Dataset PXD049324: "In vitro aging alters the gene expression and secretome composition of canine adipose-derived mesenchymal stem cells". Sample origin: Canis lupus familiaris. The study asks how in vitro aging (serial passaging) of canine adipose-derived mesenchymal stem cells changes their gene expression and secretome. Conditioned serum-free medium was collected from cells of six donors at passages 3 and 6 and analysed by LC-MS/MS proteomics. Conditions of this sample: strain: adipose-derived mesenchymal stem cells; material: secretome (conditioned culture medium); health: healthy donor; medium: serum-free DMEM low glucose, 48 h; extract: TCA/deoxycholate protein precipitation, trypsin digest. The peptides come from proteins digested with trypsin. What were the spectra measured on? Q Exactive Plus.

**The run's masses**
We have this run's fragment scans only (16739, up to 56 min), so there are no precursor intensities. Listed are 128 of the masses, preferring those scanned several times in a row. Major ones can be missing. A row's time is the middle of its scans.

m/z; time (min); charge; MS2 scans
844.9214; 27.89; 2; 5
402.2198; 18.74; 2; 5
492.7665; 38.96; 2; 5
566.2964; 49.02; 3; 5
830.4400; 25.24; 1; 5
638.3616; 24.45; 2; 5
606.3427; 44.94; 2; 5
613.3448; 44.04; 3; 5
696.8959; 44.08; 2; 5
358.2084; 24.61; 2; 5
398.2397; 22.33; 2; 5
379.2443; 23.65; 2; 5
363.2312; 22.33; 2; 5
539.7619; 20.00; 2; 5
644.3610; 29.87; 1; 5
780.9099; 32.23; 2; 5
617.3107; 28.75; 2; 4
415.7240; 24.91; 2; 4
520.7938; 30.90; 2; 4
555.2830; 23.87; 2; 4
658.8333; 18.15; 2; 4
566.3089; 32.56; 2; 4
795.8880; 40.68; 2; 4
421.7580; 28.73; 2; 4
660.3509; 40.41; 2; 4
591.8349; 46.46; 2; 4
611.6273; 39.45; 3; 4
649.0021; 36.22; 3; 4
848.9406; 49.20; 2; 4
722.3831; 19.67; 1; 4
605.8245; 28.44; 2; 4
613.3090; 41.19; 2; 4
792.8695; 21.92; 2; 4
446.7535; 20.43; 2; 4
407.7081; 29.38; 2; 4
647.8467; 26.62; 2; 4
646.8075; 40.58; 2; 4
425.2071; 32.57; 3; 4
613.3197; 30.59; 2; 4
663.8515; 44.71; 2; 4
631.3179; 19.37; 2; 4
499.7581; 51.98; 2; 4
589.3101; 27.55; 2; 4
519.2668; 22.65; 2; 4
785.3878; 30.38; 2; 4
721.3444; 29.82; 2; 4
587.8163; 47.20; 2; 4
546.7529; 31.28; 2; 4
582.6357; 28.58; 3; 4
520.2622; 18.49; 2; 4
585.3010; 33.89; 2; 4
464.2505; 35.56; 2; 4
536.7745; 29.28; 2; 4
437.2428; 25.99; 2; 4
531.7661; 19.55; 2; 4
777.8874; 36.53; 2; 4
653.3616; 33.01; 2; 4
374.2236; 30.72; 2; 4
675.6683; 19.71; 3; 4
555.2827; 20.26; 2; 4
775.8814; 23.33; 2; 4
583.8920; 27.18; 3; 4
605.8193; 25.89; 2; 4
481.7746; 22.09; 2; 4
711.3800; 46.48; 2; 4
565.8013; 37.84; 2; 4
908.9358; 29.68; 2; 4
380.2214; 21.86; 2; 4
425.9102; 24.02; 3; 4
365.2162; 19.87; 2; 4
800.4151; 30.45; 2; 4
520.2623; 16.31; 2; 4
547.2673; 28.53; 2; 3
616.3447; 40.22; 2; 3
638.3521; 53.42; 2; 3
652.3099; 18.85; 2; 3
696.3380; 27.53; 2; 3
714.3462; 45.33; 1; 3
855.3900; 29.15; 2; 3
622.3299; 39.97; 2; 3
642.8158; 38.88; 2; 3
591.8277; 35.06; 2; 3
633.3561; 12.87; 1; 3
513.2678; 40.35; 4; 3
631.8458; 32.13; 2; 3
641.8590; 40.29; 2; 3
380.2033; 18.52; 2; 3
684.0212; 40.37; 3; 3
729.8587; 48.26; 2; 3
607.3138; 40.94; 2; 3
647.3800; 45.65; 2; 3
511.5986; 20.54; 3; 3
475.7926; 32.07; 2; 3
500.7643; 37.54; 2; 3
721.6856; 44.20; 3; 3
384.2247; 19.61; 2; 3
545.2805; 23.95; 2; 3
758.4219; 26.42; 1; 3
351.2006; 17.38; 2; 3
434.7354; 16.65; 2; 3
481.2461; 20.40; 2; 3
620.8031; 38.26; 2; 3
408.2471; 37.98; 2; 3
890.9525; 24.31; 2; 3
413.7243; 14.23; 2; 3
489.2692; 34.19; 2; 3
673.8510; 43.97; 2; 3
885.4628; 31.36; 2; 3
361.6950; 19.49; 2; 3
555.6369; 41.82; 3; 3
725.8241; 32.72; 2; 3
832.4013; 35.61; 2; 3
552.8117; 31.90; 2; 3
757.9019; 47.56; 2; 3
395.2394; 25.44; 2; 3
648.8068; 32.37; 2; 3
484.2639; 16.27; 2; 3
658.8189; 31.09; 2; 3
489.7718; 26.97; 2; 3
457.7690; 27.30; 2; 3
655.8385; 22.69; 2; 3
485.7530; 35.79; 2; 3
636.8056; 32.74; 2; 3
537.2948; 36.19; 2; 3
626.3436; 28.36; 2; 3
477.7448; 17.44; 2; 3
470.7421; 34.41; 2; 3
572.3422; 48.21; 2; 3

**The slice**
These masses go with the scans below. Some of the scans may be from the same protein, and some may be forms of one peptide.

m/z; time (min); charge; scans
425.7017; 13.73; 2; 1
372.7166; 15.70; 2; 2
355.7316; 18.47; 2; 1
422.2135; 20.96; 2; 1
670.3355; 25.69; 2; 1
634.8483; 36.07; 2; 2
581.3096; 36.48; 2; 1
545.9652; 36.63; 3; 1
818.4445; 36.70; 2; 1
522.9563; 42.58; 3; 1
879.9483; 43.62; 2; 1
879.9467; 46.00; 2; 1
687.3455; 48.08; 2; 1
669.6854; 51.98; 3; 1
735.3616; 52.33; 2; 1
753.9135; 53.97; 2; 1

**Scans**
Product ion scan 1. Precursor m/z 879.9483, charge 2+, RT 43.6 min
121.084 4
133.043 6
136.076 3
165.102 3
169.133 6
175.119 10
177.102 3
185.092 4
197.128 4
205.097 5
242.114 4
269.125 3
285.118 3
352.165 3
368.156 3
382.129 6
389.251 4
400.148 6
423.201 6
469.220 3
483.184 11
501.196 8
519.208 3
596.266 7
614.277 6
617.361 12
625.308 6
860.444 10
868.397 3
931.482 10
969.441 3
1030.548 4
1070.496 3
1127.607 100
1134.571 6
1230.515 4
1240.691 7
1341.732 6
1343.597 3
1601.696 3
First choice: N[+0.9840]GSGTTLPVAGADVETLR [high, 95%]
Peak labels:
121.084 4 none
133.043 6 none
136.076 3 none
165.102 3 none
169.133 6 internal-PV-CO
175.119 10 y1
177.102 3 none
185.092 4 none
197.128 4 internal-PV
205.097 5 none
242.114 4 none
269.125 3 none
285.118 3 none
352.165 3 none
368.156 3 none
382.129 6 none
389.251 4 y3
400.148 6 b5-H2O
423.201 6 none
469.220 3 none
483.184 11 none
501.196 8 b6-H2O
519.208 3 b6
596.266 7 none
614.277 6 b7-H2O
617.361 12 y5
625.308 6 none
860.444 10 y8
868.397 3 none
931.482 10 y9
969.441 3 none
1030.548 4 y10
1070.496 3 none
1127.607 100 y11
1134.571 6 none
1230.515 4 none
1240.691 7 y12
1341.732 6 y13
1343.597 3 none
1601.696 3 none

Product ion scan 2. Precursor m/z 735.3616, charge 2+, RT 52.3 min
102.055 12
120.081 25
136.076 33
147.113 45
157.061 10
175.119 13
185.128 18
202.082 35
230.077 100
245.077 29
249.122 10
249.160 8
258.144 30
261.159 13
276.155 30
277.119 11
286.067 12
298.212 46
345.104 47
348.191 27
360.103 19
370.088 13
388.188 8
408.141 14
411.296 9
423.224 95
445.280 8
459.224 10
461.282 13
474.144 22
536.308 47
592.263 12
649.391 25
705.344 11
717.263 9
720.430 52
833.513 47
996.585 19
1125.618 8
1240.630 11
First choice: NDDEYLALIFEK [very high, 99%]
Peak labels:
102.055 12 immonium E
120.081 25 immonium F
136.076 33 immonium Y
147.113 45 y1
157.061 10 none
175.119 13 none
185.128 18 internal-LA
202.082 35 a2
230.077 100 b2
245.077 29 internal-DE
249.122 10 internal-FE-CO
249.160 8 none
258.144 30 y2-H2O
261.159 13 internal-IF
276.155 30 y2
277.119 11 internal-FE
286.067 12 none
298.212 46 internal-LAL
345.104 47 b3
348.191 27 internal-YLA
360.103 19 internal-DDE
370.088 13 none
388.188 8 none
408.141 14 internal-DEY
411.296 9 internal-LALI
423.224 95 y3
445.280 8 internal-ALIF
459.224 10 none
461.282 13 none
474.144 22 b4
536.308 47 y4
592.263 12 none
649.391 25 y5
705.344 11 none
717.263 9 none
720.430 52 y6
833.513 47 y7
996.585 19 y8
1125.618 8 y9
1240.630 11 none

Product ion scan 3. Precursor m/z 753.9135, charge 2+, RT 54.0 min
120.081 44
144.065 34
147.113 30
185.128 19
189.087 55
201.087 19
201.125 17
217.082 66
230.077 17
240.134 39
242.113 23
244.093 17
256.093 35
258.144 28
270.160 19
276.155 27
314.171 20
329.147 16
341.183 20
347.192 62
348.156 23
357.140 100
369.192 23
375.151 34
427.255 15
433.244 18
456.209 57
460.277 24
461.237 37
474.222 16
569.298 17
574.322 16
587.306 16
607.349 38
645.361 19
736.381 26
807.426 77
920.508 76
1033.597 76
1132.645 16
First choice: DTGTVLLAEFLAEK [high, 90%]
Peak labels:
120.081 44 immonium F
144.065 34 none
147.113 30 y1
185.128 19 internal-LA
189.087 55 a2
201.087 19 internal-AE
201.125 17 internal-TV
217.082 66 b2
230.077 17 none
240.134 39 none
242.113 23 none
244.093 17 none
256.093 35 b3-H2O
258.144 28 y2-H2O
270.160 19 none
276.155 27 y2
314.171 20 internal-LAE
329.147 16 none
341.183 20 none
347.192 62 y3
348.156 23 internal-AEF
357.140 100 b4-H2O
369.192 23 none
375.151 34 b4
427.255 15 internal-LLAE
433.244 18 none
456.209 57 b5-H2O
460.277 24 y4
461.237 37 internal-LAEF
474.222 16 b5
569.298 17 b6-H2O
574.322 16 none
587.306 16 b6
607.349 38 y5
645.361 19 none
736.381 26 y6
807.426 77 y7
920.508 76 y8
1033.597 76 y9
1132.645 16 none

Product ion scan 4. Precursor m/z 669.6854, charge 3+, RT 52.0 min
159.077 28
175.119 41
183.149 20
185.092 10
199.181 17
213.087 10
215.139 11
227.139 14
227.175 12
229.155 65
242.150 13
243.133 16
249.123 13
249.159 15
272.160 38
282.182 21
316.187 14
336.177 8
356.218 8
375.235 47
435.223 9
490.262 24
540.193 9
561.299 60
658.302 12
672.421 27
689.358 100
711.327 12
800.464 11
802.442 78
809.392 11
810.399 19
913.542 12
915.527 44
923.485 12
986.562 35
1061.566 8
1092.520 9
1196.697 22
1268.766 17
First choice: SALYSSSDPLALLQADTVR [very high, 99%]
Peak labels:
159.077 28 b2
175.119 41 y1
183.149 20 none
185.092 10 internal-DP-CO
199.181 17 internal-LL-CO
213.087 10 internal-DP
215.139 11 none
227.139 14 none
227.175 12 internal-LL
229.155 65 none
242.150 13 internal-LQ
243.133 16 none
249.123 13 none
249.159 15 none
272.160 38 b3
282.182 21 internal-PLA
316.187 14 none
336.177 8 y6-H2O 2+
356.218 8 none
375.235 47 y3
435.223 9 b4
490.262 24 y4
540.193 9 none
561.299 60 y5
658.302 12 none
672.421 27 none
689.358 100 y6
711.327 12 none
800.464 11 none
802.442 78 y7
809.392 11 none
810.399 19 none
913.542 12 none
915.527 44 y8
923.485 12 none
986.562 35 y9
1061.566 8 none
1092.520 9 b11
1196.697 22 y11
1268.766 17 none

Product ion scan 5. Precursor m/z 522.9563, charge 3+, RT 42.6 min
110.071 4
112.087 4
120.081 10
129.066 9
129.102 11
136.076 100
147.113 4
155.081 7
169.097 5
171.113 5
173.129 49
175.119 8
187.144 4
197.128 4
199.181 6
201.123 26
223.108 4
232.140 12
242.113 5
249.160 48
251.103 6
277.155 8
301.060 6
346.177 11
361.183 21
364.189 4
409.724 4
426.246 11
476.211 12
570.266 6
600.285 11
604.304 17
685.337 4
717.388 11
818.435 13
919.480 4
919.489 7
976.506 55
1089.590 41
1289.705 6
First choice: LYSILGTTLKDEGR isolated at M+1 [very high, 99%]
Peak labels:
110.071 4 none
112.087 4 immonium R-NH3
120.081 10 none
129.066 9 none
129.102 11 none
136.076 100 immonium Y
147.113 4 none
155.081 7 none
169.097 5 none
171.113 5 internal-LG
173.129 49 internal-SI-CO
175.119 8 y1
187.144 4 none
197.128 4 none
199.181 6 none
201.123 26 internal-SI
223.108 4 internal-YS-CO
232.140 12 y2
242.113 5 none
249.160 48 a2
251.103 6 internal-YS
277.155 8 b2
301.060 6 none
346.177 11 b3-H2O
361.183 21 y3
364.189 4 b3
409.724 4 y7 2+
426.246 11 none
476.211 12 y4
570.266 6 none
600.285 11 none
604.304 17 y5
685.337 4 none
717.388 11 y6
818.435 13 y7
919.480 4 none
919.489 7 y8
976.506 55 y9
1089.590 41 y10
1289.705 6 y12

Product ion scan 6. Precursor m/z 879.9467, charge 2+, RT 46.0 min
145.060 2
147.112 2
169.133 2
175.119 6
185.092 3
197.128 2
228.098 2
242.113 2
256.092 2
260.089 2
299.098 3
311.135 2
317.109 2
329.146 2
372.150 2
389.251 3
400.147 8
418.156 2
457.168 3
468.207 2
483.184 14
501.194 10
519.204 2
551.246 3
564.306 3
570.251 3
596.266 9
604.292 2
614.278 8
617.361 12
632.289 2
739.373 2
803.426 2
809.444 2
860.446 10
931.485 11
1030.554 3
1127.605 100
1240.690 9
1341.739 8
The same precursor as scan 1, but 2 min later. The peaks in common include that scan's y3, y5, y8, y9, y10, y11, y12 and y13.
First choice: N[+0.9840]GSGTTLPVAGADVETLR [very high, 98%]
Peak labels:
145.060 2 a2
147.112 2 none
169.133 2 internal-PV-CO
175.119 6 y1
185.092 3 none
197.128 2 internal-PV
228.098 2 none
242.113 2 none
256.092 2 none
260.089 2 b3
299.098 3 b4-H2O
311.135 2 none
317.109 2 b4
329.146 2 none
372.150 2 none
389.251 3 y3
400.147 8 b5-H2O
418.156 2 b5
457.168 3 none
468.207 2 none
483.184 14 none
501.194 10 b6-H2O
519.204 2 b6
551.246 3 none
564.306 3 y11 2+
570.251 3 none
596.266 9 none
604.292 2 a7
614.278 8 b7-H2O
617.361 12 y5
632.289 2 b7
739.373 2 none
803.426 2 y7
809.444 2 none
860.446 10 y8
931.485 11 y9
1030.554 3 y10
1127.605 100 y11
1240.690 9 y12
1341.739 8 y13

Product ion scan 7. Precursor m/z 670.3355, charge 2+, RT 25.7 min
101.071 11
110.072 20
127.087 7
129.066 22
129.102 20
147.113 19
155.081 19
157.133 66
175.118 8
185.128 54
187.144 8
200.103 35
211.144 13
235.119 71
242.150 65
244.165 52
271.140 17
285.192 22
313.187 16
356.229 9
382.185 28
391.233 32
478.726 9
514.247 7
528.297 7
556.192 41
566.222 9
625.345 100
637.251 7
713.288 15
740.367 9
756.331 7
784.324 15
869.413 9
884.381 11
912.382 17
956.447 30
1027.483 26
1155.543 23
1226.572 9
First choice: LAGAASEDPHFPK [very high, 99%]
Peak labels:
101.071 11 internal-AG-CO
110.072 20 immonium H
127.087 7 none
129.066 22 internal-AG
129.102 20 y1-H2O
147.113 19 y1
155.081 19 none
157.133 66 a2
175.118 8 none
185.128 54 b2
187.144 8 none
200.103 35 internal-AGA
211.144 13 none
235.119 71 internal-PH
242.150 65 b3
244.165 52 y2
271.140 17 internal-AGAA
285.192 22 a4
313.187 16 b4
356.229 9 none
382.185 28 internal-PHF
391.233 32 y3
478.726 9 y8 2+
514.247 7 y9 2+
528.297 7 y4
556.192 41 none
566.222 9 none
625.345 100 y5
637.251 7 none
713.288 15 none
740.367 9 y6
756.331 7 none
784.324 15 none
869.413 9 y7
884.381 11 none
912.382 17 none
956.447 30 y8
1027.483 26 y9
1155.543 23 y11
1226.572 9 y12

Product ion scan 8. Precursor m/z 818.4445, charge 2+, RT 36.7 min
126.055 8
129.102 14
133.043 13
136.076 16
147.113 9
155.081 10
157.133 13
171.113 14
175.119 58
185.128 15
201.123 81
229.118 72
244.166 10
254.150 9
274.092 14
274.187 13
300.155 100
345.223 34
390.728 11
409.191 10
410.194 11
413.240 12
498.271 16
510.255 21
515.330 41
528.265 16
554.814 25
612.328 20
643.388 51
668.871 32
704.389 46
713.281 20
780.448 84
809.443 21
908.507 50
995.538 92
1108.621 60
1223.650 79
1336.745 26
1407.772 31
First choice: EVALDLSQHQGIAVR [very high, 99%]
Peak labels:
126.055 8 none
129.102 14 none
133.043 13 none
136.076 16 none
147.113 9 none
155.081 10 none
157.133 13 internal-AL-CO
171.113 14 internal-VA
175.119 58 y1
185.128 15 internal-AL
201.123 81 a2
229.118 72 b2
244.166 10 none
254.150 9 none
274.092 14 none
274.187 13 y2
300.155 100 b3
345.223 34 y3
390.728 11 y7 2+
409.191 10 none
410.194 11 none
413.240 12 b4
498.271 16 y9 2+
510.255 21 b5-H2O
515.330 41 y5
528.265 16 b5
554.814 25 y10 2+
612.328 20 y11 2+
643.388 51 y6
668.871 32 y12 2+
704.389 46 y13 2+
713.281 20 none
780.448 84 y7
809.443 21 p-H2O 2+
908.507 50 y8
995.538 92 y9
1108.621 60 y10
1223.650 79 y11
1336.745 26 y12
1407.772 31 y13

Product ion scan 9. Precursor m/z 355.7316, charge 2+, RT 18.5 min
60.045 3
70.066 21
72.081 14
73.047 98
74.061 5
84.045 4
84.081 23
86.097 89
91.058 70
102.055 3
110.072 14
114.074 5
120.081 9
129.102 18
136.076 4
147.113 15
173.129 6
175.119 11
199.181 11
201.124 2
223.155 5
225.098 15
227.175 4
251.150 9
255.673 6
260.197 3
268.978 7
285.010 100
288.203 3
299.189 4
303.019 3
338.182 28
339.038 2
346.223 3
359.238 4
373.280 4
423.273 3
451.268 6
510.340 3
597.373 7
First choice: not identified

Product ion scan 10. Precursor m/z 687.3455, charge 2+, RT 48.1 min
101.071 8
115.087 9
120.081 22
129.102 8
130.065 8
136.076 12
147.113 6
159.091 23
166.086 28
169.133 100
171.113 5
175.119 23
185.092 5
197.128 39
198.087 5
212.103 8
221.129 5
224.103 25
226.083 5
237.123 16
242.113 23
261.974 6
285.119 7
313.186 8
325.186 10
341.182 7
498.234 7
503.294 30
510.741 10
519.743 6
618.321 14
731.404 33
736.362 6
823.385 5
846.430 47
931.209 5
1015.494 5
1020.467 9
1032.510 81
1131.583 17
First choice: GSPVWDLDNTLR isolated at M+1 [very high, 99%]
Peak labels:
101.071 8 none
115.087 9 none
120.081 22 none
129.102 8 none
130.065 8 none
136.076 12 none
147.113 6 none
159.091 23 immonium W
166.086 28 none
169.133 100 internal-PV-CO
171.113 5 none
175.119 23 y1
185.092 5 internal-SP
197.128 39 internal-PV
198.087 5 none
212.103 8 none
221.129 5 none
224.103 25 b3-H2O
226.083 5 none
237.123 16 none
242.113 23 b3
261.974 6 none
285.119 7 none
313.186 8 a4
325.186 10 none
341.182 7 b4
498.234 7 internal-PVWD
503.294 30 y4
510.741 10 none
519.743 6 none
618.321 14 y5
731.404 33 y6
736.362 6 none
823.385 5 none
846.430 47 y7
931.209 5 none
1015.494 5 none
1020.467 9 none
1032.510 81 y8
1131.583 17 y9

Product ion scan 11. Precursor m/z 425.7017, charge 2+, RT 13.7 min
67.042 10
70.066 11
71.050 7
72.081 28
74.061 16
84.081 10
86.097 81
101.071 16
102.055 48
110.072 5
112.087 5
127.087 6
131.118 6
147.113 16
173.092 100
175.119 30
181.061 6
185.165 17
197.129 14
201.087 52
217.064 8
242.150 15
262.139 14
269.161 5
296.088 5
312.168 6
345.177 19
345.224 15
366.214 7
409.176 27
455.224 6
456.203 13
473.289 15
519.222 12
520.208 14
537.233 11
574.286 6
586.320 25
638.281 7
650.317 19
First choice: AELQM[+15.9949]DK [high, 85%] / anything else [very low, 15%]
Peak labels:
67.042 10 none
70.066 11 none
71.050 7 none
72.081 28 none
74.061 16 none
84.081 10 immonium K-NH3
86.097 81 immonium L/I
101.071 16 immonium Q
102.055 48 immonium E
110.072 5 none
112.087 5 none
127.087 6 none
131.118 6 none
147.113 16 y1
173.092 100 a2
175.119 30 none
181.061 6 none
185.165 17 none
197.129 14 none
201.087 52 b2
217.064 8 none
242.150 15 internal-LQ
262.139 14 y2
269.161 5 none
296.088 5 none
312.168 6 none
345.177 19 y3-CH4SO
345.224 15 none
366.214 7 none
409.176 27 y3
455.224 6 none
456.203 13 none
473.289 15 none
519.222 12 y4-H2O
520.208 14 y4-NH3
537.233 11 y4
574.286 6 none
586.320 25 y5-CH4SO
638.281 7 none
650.317 19 y5

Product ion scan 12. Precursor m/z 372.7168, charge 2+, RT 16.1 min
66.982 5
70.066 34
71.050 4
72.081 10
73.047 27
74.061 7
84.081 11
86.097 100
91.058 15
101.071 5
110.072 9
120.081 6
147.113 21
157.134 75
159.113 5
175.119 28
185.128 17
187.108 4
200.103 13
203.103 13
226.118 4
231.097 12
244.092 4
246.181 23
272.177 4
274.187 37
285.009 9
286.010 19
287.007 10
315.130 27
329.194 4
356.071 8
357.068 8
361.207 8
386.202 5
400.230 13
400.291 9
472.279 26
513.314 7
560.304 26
First choice: ALAQDVK [high, 90%]
Peak labels:
66.982 5 none
70.066 34 none
71.050 4 none
72.081 10 immonium V
73.047 27 none
74.061 7 none
84.081 11 immonium K-NH3
86.097 100 immonium L/I
91.058 15 none
101.071 5 immonium Q
110.072 9 none
120.081 6 none
147.113 21 y1
157.134 75 a2
159.113 5 none
175.119 28 none
185.128 17 b2
187.108 4 none
200.103 13 internal-AQ
203.103 13 none
226.118 4 none
231.097 12 none
244.092 4 internal-QD
246.181 23 y2
272.177 4 none
274.187 37 none
285.009 9 none
286.010 19 none
287.007 10 none
315.130 27 internal-AQD
329.194 4 none
356.071 8 none
357.068 8 none
361.207 8 y3
386.202 5 none
400.230 13 none
400.291 9 none
472.279 26 none
513.314 7 none
560.304 26 y5

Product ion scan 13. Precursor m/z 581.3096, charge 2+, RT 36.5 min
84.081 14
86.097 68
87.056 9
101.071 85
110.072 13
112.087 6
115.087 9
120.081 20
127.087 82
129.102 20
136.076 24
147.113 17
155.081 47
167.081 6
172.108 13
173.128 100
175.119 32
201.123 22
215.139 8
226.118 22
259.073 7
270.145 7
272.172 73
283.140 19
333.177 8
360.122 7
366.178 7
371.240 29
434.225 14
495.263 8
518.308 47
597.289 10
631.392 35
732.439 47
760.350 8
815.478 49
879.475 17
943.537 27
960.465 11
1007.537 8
First choice: GPQM[+15.9949]TLFVPR [very high, 99%]
Peak labels:
84.081 14 none
86.097 68 immonium L/I
87.056 9 none
101.071 85 immonium Q
110.072 13 none
112.087 6 immonium R-NH3
115.087 9 none
120.081 20 immonium F
127.087 82 a2
129.102 20 none
136.076 24 none
147.113 17 none
155.081 47 b2
167.081 6 none
172.108 13 none
173.128 100 none
175.119 32 y1
201.123 22 none
215.139 8 internal-TL
226.118 22 internal-PQ
259.073 7 none
270.145 7 none
272.172 73 y2
283.140 19 b3
333.177 8 none
360.122 7 none
366.178 7 b4-CH4SO
371.240 29 y3
434.225 14 none
495.263 8 y8-H2O 2+
518.308 47 y4
597.289 10 none
631.392 35 y5
732.439 47 y6
760.350 8 none
815.478 49 y7-CH4SO
879.475 17 y7
943.537 27 y8-CH4SO
960.465 11 none
1007.537 8 y8
Looks chimeric with: SISLYYTGEK [z=2] - y1 at 147.11 | b2 at 201.12 | y3 at 333.18 | y4 at 434.23 | y5 at 597.29 | y6 at 760.35 | y8 at 960.47

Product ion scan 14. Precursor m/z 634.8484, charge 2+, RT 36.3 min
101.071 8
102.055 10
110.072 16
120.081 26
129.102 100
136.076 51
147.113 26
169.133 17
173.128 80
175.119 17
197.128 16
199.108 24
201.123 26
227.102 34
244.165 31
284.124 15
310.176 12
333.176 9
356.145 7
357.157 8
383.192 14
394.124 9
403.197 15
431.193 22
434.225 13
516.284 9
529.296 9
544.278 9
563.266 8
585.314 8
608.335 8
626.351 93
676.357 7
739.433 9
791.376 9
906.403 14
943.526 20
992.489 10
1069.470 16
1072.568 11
First choice: VPEGFIPPSTPK [very high, 99%]
Peak labels:
101.071 8 none
102.055 10 immonium E
110.072 16 none
120.081 26 immonium F
129.102 100 y1-H2O
136.076 51 none
147.113 26 y1
169.133 17 a2
173.128 80 none
175.119 17 none
197.128 16 b2
199.108 24 none
201.123 26 none
227.102 34 none
244.165 31 y2
284.124 15 internal-PEG
310.176 12 none
333.176 9 none
356.145 7 none
357.157 8 none
383.192 14 b4
394.124 9 none
403.197 15 none
431.193 22 internal-PEGF
434.225 13 none
516.284 9 none
529.296 9 y5
544.278 9 internal-PEGFI
563.266 8 none
585.314 8 y11 2+
608.335 8 y6-H2O
626.351 93 y6
676.357 7 none
739.433 9 y7
791.376 9 none
906.403 14 none
943.526 20 y9
992.489 10 none
1069.470 16 none
1072.568 11 y10
Looks chimeric with: SLYDDIETGEK [z=2] - b2 at 201.12 | y3 at 333.18 | y4 at 434.23 | y5 at 563.27 | y7 at 791.38 | y8 at 906.40 | y9 at 1069.47

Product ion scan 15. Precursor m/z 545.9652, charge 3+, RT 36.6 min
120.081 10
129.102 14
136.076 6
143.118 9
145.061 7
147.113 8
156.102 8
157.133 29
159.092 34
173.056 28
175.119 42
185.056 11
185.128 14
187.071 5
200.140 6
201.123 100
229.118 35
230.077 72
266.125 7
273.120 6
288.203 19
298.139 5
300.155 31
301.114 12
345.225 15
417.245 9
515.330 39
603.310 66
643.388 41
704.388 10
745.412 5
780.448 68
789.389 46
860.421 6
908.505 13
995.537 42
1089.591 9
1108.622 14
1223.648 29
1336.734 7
The same neutral mass as scan 8, in a different charge state and at about the same time. Shared peaks include scan 8's y6, y7, y8, y9, y10, y11, y12 and y13 2+.
First choice: EVALDLSQHQGIAVR [very high, 98%]
Peak labels:
120.081 10 none
129.102 14 none
136.076 6 none
143.118 9 none
145.061 7 none
147.113 8 none
156.102 8 none
157.133 29 internal-AL-CO
159.092 34 none
173.056 28 none
175.119 42 y1
185.056 11 none
185.128 14 internal-AL
187.071 5 none
200.140 6 none
201.123 100 a2
229.118 35 b2
230.077 72 none
266.125 7 internal-QH
273.120 6 none
288.203 19 none
298.139 5 none
300.155 31 b3
301.114 12 none
345.225 15 y3
417.245 9 none
515.330 39 y5
603.310 66 none
643.388 41 y6
704.388 10 y13 2+
745.412 5 y14-NH3 2+
780.448 68 y7
789.389 46 none
860.421 6 none
908.505 13 y8
995.537 42 y9
1089.591 9 none
1108.622 14 y10
1223.648 29 y11
1336.734 7 y12
Looks chimeric with: DGGAWGEELR [z=2] - b2 at 173.06 | b3 at 230.08 | y2 at 288.20 | b4 at 301.11 | y3 at 417.25 | y5 at 603.31 | y6 at 789.39 | y7 at 860.42

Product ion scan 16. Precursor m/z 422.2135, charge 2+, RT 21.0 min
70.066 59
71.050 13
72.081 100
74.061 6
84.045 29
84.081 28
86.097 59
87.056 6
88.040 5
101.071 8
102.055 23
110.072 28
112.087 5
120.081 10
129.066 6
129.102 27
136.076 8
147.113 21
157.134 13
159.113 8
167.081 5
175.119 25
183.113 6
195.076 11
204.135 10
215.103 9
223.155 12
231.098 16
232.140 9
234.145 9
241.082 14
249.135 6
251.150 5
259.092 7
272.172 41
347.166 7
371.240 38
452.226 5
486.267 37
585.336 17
First choice: EEVDVPR [very high, 99%]
Peak labels:
70.066 59 immonium P
71.050 13 none
72.081 100 immonium V
74.061 6 none
84.045 29 immonium E-H2O
84.081 28 none
86.097 59 none
87.056 6 none
88.040 5 immonium D
101.071 8 none
102.055 23 a1
110.072 28 none
112.087 5 immonium R-NH3
120.081 10 none
129.066 6 none
129.102 27 none
136.076 8 none
147.113 21 none
157.134 13 none
159.113 8 none
167.081 5 none
175.119 25 y1
183.113 6 none
195.076 11 none
204.135 10 none
215.103 9 internal-VD
223.155 12 none
231.098 16 a2
232.140 9 none
234.145 9 none
241.082 14 b2-H2O
249.135 6 none
251.150 5 none
259.092 7 b2
272.172 41 y2
347.166 7 none
371.240 38 y3
452.226 5 none
486.267 37 y4
585.336 17 y5

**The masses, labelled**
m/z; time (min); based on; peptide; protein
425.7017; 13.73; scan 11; AELQM[+15.9949]DK; QSOX1
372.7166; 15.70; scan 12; ALAQDVK; QSOX1
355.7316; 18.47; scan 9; unknown; -
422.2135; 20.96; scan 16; EEVDVPR; HARS1
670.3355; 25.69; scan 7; LAGAASEDPHFPK; QSOX1
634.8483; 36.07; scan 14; VPEGFIPPSTPK; GLB1
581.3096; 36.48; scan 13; GPQM[+15.9949]TLFVPR; GLB1
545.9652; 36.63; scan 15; EVALDLSQHQGIAVR; QSOX1
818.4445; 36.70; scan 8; EVALDLSQHQGIAVR; QSOX1
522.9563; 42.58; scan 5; LYSILGTTLKDEGR isolated at M+1; WD repeat-containing protein 1 (A0A8C0SLU8)
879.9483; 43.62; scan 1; N[+0.9840]GSGTTLPVAGADVETLR; QSOX1
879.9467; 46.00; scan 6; N[+0.9840]GSGTTLPVAGADVETLR; QSOX1
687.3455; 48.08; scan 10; GSPVWDLDNTLR isolated at M+1; QSOX1
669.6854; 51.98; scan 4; SALYSSSDPLALLQADTVR; QSOX1
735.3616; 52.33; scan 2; NDDEYLALIFEK; QSOX1
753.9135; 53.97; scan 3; DTGTVLLAEFLAEK; QSOX1

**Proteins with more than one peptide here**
- Scans 1, 2, 3, 4, 6, 7, 8, 10, 11, 12 and 15: 9 peptides of Sulfhydryl oxidase (QSOX1, A0A8C0PUZ8). These scans cover residues 31-49, 80-86, 128-145, 181-192, 200-214, 486-498, 516-527, 619-625 and 639-652 of its 740 residues.
- Scans 13 and 14: 2 peptides of Beta-galactosidase (GLB1, Q9TRY9). These scans cover residues 361-372 and 597-606 of its 668 residues.